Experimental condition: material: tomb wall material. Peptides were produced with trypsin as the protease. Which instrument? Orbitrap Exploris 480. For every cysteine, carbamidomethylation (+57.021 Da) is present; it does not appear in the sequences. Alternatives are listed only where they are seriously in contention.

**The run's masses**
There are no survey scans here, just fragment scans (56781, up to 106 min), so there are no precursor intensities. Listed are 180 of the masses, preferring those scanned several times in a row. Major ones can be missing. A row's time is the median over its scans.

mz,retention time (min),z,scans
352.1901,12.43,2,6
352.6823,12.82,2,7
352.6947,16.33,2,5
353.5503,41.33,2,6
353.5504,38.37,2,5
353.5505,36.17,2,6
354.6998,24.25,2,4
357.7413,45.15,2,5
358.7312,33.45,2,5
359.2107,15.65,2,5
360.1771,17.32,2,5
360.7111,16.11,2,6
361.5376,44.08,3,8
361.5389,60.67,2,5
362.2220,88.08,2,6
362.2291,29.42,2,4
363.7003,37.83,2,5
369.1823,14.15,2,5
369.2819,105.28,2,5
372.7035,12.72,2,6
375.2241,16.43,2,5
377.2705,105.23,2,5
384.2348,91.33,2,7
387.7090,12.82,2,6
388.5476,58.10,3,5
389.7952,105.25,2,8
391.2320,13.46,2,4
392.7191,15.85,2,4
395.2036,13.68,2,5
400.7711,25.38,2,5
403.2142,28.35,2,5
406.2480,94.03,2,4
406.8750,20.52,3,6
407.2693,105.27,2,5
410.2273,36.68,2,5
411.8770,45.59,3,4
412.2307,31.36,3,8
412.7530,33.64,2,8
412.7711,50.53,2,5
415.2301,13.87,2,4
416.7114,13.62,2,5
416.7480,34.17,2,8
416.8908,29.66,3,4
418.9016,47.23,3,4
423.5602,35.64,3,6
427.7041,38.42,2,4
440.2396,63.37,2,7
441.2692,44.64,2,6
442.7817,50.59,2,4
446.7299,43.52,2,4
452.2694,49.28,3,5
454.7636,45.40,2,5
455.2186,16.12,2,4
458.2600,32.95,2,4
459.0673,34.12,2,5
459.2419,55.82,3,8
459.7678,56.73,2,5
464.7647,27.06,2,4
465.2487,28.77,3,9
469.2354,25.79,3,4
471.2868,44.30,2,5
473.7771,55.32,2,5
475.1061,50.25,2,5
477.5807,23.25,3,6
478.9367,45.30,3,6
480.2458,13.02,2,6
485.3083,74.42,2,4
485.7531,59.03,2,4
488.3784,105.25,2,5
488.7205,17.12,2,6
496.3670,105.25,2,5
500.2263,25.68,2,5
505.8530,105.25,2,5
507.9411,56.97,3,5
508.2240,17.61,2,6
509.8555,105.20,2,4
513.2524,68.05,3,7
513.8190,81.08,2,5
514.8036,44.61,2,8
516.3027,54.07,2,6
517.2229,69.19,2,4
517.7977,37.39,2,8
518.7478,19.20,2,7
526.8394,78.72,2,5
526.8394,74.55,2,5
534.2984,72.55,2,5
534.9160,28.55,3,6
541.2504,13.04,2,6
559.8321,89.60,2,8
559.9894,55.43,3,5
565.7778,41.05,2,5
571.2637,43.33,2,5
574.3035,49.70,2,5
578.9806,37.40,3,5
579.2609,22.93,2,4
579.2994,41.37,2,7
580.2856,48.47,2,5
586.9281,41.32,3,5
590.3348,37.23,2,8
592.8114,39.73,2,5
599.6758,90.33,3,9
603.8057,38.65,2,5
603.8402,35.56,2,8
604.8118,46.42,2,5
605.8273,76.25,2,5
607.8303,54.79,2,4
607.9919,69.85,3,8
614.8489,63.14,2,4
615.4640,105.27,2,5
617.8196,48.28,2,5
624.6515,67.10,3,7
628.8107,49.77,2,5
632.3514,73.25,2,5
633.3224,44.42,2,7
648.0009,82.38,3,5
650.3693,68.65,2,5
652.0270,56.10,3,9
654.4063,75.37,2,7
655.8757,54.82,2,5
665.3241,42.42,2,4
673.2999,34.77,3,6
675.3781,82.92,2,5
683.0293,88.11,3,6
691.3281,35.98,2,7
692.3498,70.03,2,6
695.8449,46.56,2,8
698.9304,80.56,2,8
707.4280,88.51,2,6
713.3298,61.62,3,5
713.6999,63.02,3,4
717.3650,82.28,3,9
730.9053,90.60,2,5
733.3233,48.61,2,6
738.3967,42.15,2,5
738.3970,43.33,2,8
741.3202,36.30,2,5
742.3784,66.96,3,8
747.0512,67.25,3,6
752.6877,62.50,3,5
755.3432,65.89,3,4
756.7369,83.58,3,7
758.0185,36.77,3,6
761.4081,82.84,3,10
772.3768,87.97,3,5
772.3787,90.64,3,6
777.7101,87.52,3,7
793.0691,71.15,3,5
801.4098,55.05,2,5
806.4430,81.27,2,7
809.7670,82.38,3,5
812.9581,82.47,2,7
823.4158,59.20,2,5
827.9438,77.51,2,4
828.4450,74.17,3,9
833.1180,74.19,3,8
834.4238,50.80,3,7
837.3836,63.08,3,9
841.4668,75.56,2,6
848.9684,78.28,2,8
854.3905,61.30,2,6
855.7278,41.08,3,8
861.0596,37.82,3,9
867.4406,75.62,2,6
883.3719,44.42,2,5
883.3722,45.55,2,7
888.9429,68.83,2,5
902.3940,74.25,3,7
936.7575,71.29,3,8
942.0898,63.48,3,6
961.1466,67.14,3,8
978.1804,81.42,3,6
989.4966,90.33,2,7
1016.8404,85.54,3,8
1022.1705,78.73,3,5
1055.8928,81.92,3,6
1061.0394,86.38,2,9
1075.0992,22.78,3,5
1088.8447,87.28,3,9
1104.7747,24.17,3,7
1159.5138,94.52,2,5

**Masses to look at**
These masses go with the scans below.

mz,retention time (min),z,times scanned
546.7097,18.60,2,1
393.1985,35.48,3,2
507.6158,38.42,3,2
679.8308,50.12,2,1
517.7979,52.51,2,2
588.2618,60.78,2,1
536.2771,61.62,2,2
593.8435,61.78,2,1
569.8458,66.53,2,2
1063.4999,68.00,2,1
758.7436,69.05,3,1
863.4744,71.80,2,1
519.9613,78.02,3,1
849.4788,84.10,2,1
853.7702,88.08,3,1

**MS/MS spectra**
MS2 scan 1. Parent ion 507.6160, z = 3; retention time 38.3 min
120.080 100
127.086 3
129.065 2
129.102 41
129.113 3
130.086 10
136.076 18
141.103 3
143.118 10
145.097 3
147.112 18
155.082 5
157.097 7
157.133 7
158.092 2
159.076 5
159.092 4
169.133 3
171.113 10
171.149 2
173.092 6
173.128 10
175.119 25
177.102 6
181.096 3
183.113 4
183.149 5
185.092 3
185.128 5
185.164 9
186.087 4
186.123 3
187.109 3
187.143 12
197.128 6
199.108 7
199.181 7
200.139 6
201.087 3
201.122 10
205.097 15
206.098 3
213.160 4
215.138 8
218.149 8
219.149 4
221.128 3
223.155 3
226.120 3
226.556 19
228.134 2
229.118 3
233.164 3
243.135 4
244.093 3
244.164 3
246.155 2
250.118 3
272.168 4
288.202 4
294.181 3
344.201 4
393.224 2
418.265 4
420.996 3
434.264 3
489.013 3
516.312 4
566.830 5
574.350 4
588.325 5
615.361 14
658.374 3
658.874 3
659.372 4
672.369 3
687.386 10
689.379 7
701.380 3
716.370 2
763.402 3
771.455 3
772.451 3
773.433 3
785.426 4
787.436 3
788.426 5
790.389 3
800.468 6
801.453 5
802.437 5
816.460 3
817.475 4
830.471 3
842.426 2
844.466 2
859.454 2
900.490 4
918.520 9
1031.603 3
Fragment matches: 120.080: imm(F); 129.102: y1-H2O; 147.112: y1; 205.097: b2; 615.361: y12 2+; 130.086: y1-NH3; 687.386: y14 2+; 201.122: y2-NH3; 918.520: y9; 218.149: y2; 689.379: y7; 177.102: a2; 200.139: y2-H2O; 566.830: y11 2+; 817.475: y8; 516.312: y10 2+; 418.265: y4; 659.372: y13 2+ isotope; 574.350: y6; 1031.603: y10; 658.874: y13 2+
Match: FGSPTITKDGVTVAK - near certain, 99%

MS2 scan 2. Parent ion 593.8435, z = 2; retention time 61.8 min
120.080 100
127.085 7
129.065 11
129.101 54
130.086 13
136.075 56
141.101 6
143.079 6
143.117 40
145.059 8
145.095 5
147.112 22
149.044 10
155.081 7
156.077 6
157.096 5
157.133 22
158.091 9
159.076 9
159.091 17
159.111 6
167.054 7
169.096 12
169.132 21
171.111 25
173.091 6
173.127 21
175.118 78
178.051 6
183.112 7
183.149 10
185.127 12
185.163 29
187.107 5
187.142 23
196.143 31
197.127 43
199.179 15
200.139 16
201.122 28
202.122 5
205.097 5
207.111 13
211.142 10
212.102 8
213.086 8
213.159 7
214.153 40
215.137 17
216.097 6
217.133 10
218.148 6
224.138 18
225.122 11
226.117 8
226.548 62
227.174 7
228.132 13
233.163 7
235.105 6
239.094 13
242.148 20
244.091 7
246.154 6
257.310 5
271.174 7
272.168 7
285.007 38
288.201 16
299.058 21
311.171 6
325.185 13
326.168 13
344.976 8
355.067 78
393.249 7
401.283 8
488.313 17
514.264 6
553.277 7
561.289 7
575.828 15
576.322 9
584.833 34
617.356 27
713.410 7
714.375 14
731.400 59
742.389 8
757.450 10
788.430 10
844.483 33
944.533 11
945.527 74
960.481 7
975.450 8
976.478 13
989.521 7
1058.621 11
Fragment matches: 175.118: y1; 945.527: y8; 731.400: y6; 214.153: a2; 584.833: parent-H2O 2+; 844.483: y7; 617.356: y5; 242.148: b2; 224.138: b2-H2O; 488.313: y4; 288.201: y2; 714.375: y6-NH3; 326.168: b3-NH3; 325.185: b3-H2O; 1058.621: y9; 225.122: b2-NH3; 158.091: y1-NH3; 401.283: y3; 271.174: y2-NH3
Match: QLTLNESIIR - toss-up, 50%; or QLTLNESILR - toss-up, 50%
The I/L forms fit the peaks equally well.

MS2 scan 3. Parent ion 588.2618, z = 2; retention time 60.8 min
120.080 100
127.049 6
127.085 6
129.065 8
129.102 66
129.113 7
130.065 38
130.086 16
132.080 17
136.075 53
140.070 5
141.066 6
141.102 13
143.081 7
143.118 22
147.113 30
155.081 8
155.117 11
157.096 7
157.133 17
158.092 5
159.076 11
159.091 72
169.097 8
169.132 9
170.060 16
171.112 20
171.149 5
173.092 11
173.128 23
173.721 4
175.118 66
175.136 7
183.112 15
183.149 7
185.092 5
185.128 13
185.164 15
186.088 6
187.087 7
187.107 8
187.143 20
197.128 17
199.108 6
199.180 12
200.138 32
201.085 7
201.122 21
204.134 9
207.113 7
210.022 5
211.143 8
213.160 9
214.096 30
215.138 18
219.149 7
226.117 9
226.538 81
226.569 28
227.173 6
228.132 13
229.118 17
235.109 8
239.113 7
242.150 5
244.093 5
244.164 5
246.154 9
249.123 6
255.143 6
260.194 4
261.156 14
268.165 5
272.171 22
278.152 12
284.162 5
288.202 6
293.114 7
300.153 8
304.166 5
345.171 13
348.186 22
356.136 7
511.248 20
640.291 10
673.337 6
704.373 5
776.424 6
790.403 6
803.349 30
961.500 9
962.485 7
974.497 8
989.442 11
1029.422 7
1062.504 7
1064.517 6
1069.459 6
Fragment matches: 159.091: imm(W); 129.102: y1-H2O; 136.075: imm(Y); 803.349: y7; 147.113: y1; 348.186: y4; 511.248: y5; 130.086: y1-NH3; 261.156: y3; 345.171: a2; 989.442: y8; 640.291: y6; 204.134: y2; 187.107: y2-NH3; 1029.422: b8
Match: WWYEYSGGK - near certain, 99%

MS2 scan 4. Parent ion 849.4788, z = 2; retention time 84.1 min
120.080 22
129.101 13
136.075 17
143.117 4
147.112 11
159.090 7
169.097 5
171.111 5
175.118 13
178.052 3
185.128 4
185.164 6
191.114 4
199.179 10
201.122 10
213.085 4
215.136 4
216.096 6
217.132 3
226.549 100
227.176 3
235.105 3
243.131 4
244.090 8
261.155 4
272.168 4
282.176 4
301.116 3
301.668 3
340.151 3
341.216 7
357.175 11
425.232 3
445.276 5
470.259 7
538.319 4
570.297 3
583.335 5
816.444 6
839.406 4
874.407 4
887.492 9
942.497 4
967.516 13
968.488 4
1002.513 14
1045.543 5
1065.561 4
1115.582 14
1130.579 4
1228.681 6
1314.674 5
Fragment matches: 1115.582: y12; 1002.513: y11; 129.101: y1-H2O; 147.112: y1; 199.179: a2; 887.492: y10; 470.259: b4; 341.216: b3; 1228.681: y13; 816.444: y9; 583.335: b5; 445.276: y5; 1065.561: b10-H2O; 227.176: b2
Match: LLNELLDASNGLGAAVK - near certain, 99%

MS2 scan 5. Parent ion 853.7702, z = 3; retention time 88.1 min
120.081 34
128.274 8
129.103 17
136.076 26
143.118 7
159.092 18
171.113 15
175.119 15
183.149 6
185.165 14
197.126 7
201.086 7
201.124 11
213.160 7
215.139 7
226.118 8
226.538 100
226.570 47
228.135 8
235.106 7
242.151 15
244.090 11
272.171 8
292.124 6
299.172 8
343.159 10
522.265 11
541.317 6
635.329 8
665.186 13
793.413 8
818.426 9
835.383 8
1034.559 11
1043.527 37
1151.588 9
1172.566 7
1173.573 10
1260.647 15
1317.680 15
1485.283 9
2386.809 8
Fragment matches: 1043.527: y8; 136.076: imm(Y); 159.092: imm(W); 242.151: internal AVA; 175.119: y1; 185.165: a2; 522.265: y8 2+; 1173.573: y22 2+; 343.159: internal DGAV; 299.172: internal GAVA; 228.135: internal GAV; 1172.566: y9; 213.160: b2
Match: VLDGAVAVYDGVAGVEPQTEQVWR as its M+1 isotope - toss-up, 60%

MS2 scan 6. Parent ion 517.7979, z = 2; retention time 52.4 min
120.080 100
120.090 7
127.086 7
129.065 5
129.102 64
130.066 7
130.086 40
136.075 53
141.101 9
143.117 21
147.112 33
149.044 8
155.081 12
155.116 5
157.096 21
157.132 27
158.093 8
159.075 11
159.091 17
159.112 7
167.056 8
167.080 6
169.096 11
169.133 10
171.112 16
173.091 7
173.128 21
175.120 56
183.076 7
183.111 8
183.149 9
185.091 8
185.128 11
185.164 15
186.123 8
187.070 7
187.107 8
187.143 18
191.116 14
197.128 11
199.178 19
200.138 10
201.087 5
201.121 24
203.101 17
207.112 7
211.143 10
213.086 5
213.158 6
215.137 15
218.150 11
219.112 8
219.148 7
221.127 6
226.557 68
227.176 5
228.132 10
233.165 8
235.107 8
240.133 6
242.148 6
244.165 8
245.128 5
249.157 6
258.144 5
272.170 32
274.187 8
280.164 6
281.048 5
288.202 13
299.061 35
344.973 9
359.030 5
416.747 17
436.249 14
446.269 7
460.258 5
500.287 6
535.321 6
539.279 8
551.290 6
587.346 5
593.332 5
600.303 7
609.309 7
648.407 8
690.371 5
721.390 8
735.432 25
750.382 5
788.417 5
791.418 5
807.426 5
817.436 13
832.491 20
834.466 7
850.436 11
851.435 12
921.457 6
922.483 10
Fragment matches: 120.080: imm(F); 129.102: y1-H2O; 130.086: y1-NH3; 147.112: y1; 735.432: y7; 201.121: y2-NH3; 832.491: y8; 203.101: b2; 416.747: y8 2+; 436.249: y4; 817.436: b8; 218.150: y2; 200.138: y2-H2O; 185.091: b2-H2O; 648.407: y6; 535.321: y5
Match: TTPSIVAFAK - near certain, 99%

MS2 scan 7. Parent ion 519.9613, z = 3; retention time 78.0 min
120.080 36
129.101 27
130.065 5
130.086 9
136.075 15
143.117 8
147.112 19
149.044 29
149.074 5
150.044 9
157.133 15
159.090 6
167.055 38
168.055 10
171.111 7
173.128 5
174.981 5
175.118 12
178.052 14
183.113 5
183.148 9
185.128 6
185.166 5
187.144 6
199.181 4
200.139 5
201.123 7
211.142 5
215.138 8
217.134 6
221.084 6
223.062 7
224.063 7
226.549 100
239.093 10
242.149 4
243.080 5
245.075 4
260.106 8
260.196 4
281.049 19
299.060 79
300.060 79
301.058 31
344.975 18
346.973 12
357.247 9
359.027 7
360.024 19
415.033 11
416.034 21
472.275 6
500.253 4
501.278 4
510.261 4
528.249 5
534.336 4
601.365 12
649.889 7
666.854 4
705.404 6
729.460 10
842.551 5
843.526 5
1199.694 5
Fragment matches: 120.080: imm(F); 129.101: y1-H2O; 147.112: y1; 601.365: y5; 729.460: y6; 357.247: y3; 130.086: y1-NH3; 260.106: b2; 649.889: y11 2+; 705.404: y12-NH3 2+; 842.551: y7; 1199.694: y10; 243.080: b2-NH3; 260.196: y2; 534.336: y9-NH3 2+
Match: MQVDELLKPFPIK - near certain, 99%

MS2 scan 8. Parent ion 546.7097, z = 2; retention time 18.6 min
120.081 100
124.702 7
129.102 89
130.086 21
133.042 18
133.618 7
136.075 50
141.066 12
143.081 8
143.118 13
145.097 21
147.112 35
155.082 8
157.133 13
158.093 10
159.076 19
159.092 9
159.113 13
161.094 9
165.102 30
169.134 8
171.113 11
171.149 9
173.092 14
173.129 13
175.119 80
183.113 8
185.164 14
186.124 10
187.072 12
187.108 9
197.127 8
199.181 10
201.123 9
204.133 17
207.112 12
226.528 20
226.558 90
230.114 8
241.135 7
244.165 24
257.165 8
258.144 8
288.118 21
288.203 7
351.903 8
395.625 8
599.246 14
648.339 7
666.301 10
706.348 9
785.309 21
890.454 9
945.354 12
Fragment matches: none made
Match: none found

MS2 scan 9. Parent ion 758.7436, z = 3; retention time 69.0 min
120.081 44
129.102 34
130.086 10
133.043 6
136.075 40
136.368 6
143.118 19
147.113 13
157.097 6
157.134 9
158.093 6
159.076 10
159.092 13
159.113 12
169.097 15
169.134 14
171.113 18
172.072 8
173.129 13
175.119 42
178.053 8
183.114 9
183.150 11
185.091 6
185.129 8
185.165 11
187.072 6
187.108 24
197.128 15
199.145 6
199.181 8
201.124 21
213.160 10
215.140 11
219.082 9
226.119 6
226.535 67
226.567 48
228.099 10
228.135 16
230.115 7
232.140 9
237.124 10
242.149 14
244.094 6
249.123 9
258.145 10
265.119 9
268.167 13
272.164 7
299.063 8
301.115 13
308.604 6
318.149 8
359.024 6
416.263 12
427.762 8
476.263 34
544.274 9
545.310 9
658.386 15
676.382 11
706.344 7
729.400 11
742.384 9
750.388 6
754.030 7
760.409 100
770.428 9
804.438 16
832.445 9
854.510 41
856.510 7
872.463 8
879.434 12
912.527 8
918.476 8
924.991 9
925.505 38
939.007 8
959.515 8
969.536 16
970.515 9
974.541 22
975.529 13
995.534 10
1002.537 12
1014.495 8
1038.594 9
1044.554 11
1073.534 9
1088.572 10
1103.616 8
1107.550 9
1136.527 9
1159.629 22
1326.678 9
Fragment matches: 175.119: y1; 854.510: y8; 476.263: y9-H2O 2+; 187.108: b2; 969.536: y9; 169.097: b2-H2O; 658.386: y6; 242.149: internal VAA; 268.167: b3-H2O; 159.113: a2; 416.263: y4; 1044.554: y20 2+; 258.145: internal SVA; 545.310: y5; 544.274: b11-H2O 2+; 427.762: y8 2+; 959.515: y18 2+; 158.093: y1-NH3; 750.388: b15-H2O 2+
Match: VSVAANPSHLETVDPVLEGIAR - very likely, 90%

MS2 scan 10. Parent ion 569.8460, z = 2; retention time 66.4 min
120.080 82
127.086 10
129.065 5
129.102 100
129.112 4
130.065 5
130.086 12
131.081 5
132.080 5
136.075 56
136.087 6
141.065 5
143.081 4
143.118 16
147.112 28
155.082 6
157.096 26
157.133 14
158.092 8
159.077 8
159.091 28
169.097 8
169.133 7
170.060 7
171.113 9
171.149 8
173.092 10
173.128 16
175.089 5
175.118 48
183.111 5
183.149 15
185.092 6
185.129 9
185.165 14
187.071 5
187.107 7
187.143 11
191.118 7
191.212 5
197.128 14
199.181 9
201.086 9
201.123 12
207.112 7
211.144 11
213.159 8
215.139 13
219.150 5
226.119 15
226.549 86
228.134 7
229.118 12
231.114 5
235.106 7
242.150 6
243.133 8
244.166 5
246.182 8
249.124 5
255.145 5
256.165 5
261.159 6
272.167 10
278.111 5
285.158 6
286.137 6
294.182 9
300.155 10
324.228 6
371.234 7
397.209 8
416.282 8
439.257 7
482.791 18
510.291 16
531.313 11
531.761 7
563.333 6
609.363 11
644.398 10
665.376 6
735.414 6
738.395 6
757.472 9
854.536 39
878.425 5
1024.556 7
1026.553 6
Fragment matches: 129.102: a2; 854.536: y8; 147.112: y1; 157.096: b2; 482.791: y9-H2O 2+; 510.291: internal PLLDA; 130.086: y1-NH3; 531.313: y5; 609.363: internal PLLDAV; 644.398: y6; 300.155: internal LDA; 757.472: y7; 416.282: y4; 246.182: y2; 439.257: internal PLLD; 324.228: internal PLL; 285.158: b3
Match: GVQPLLDAVVK - near certain, 99%

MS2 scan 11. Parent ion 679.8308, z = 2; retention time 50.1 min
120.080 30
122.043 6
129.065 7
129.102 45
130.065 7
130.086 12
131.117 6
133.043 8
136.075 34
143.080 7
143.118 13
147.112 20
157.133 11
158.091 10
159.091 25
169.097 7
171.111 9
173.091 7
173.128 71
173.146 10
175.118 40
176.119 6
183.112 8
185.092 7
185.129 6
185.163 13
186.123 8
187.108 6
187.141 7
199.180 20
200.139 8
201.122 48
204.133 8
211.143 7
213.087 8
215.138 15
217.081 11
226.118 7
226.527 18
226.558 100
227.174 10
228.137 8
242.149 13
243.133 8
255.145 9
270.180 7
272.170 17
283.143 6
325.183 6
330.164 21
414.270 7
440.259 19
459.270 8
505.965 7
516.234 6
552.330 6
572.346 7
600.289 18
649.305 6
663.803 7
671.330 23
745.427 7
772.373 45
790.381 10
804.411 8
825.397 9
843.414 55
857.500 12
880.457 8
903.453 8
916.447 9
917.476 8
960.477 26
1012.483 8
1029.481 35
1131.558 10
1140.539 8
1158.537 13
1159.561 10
Fragment matches: 173.128: a2; 843.414: y8; 201.122: b2; 772.373: y7; 175.118: y1; 1029.481: y9; 159.091: imm(W); 671.330: y6; 330.164: b3; 440.259: y4; 600.289: y5; 272.170: y2; 215.138: internal LE-CO; 1158.537: y10; 158.091: y1-NH3; 825.397: y8-H2O; 255.145: y2-NH3; 183.112: b2-H2O; 133.043: imm(C(cam)); 243.133: internal LE; 169.097: internal PA; 173.091: internal AT; 176.119: y1 isotope
Match: SLEWATACPAPR - near certain, 99%

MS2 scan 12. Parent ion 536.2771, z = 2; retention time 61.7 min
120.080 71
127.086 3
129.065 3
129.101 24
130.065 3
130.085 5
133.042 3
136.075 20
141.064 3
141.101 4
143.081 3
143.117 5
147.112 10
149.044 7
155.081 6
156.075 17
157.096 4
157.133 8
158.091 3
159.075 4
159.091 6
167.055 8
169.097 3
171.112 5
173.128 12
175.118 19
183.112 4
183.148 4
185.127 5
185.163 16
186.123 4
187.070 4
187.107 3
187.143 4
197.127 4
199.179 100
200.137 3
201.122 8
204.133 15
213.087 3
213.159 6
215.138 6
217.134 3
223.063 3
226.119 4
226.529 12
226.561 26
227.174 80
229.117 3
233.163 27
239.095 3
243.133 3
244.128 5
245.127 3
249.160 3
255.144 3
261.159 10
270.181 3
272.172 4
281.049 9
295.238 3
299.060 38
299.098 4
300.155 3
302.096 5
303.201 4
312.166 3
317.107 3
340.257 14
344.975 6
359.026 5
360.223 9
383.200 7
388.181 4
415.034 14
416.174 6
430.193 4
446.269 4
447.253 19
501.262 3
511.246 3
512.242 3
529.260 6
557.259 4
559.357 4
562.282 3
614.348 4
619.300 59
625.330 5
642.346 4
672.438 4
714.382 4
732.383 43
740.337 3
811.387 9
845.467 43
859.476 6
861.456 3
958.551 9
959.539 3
Fragment matches: 120.080: imm(F); 233.163: a2; 156.075: y1; 261.159: b2; 811.387: y8; 383.200: y4; 625.330: y6; 512.242: y5; 255.144: y2; 312.166: y3
Match: FLADLEAGVH - near certain, 99%

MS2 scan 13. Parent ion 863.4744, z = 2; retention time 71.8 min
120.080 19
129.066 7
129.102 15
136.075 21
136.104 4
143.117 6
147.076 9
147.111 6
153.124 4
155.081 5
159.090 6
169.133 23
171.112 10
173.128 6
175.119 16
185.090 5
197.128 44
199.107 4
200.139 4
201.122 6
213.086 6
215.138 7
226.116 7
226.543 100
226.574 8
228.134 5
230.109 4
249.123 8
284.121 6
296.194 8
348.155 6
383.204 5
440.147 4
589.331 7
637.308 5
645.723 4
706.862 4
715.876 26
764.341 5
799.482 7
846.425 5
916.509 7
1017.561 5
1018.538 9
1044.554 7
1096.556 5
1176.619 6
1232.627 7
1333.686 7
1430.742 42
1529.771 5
Fragment matches: 197.128: b2; 1430.742: y14; 715.876: y14 2+; 169.133: a2; 175.119: y1; 296.194: b3; 916.509: y8; 1333.686: y13; 1017.561: y9; 706.862: y14-H2O 2+
Match: VPVPTGSATDLTVQ(deam)LAR - likely, 80%

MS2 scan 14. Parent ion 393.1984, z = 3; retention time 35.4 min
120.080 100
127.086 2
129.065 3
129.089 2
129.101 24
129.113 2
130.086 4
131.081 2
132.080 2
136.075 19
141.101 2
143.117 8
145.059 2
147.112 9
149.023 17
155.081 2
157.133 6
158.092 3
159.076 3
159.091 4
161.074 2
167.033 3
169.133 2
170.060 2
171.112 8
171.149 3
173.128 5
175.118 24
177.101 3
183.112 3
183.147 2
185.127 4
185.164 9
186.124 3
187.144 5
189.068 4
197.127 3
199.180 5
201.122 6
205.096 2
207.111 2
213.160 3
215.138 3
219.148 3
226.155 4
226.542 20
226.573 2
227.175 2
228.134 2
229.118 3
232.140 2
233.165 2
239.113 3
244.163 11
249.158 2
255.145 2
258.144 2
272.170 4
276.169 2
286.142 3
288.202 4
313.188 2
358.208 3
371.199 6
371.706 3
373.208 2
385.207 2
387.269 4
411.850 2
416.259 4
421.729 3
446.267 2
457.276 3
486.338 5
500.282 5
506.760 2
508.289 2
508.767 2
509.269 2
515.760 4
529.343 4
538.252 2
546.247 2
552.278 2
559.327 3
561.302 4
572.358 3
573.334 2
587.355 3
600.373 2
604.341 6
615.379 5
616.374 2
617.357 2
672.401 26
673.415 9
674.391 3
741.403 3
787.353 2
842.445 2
Fragment matches: 120.080: imm(F); 129.101: y1-H2O; 244.163: y2; 147.112: y1; 371.199: y6 2+; 604.341: y5; 226.155: y2-H2O; 130.086: y1-NH3; 515.760: y9 2+; 457.276: y4; 177.101: a2; 421.729: y7 2+; 358.208: y3; 741.403: y6; 506.760: y9-H2O 2+; 205.096: b2; 842.445: y7
Match: FGMTHFVNPK - near certain, 99%

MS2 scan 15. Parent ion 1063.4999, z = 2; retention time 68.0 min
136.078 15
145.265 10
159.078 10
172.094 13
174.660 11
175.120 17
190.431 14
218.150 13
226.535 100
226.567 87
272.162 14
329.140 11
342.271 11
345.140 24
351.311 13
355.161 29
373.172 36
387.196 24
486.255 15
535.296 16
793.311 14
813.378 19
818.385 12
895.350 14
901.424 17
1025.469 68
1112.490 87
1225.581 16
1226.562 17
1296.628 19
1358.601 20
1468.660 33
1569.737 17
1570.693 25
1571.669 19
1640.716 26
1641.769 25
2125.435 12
Fragment matches: 1112.490: y10; 1025.469: y9; 373.172: b4; 1468.660: y14; 355.161: b4-H2O; 1640.716: y16; 345.140: internal ATGD; 1296.628: y12; 813.378: y7; 901.424: b10; 1569.737: y15; 1225.581: y11; 535.296: y5; 136.078: imm(Y); 486.255: b5; 272.162: internal TGI; 218.150: y2; 159.078: internal TG
Match: VDTGIATGDAISPDYDSMVAK - near certain, 99%

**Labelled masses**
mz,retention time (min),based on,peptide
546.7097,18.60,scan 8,unassigned
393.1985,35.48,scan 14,FGMTHFVNPK
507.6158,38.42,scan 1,FGSPTITKDGVTVAK
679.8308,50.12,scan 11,SLEWATACPAPR
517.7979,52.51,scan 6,TTPSIVAFAK
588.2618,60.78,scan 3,WWYEYSGGK
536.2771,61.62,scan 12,FLADLEAGVH
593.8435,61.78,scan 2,QLTLNESIIR (I or L uncertain)
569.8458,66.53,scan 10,GVQPLLDAVVK
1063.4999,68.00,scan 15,VDTGIATGDAISPDYDSMVAK
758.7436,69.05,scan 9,VSVAANPSHLETVDPVLEGIAR
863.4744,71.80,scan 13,VPVPTGSATDLTVQ(deam)LAR (uncertain)
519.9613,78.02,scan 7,MQVDELLKPFPIK
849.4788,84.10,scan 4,LLNELLDASNGLGAAVK
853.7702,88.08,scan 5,VLDGAVAVYDGVAGVEPQTEQVWR as its M+1 isotope (uncertain)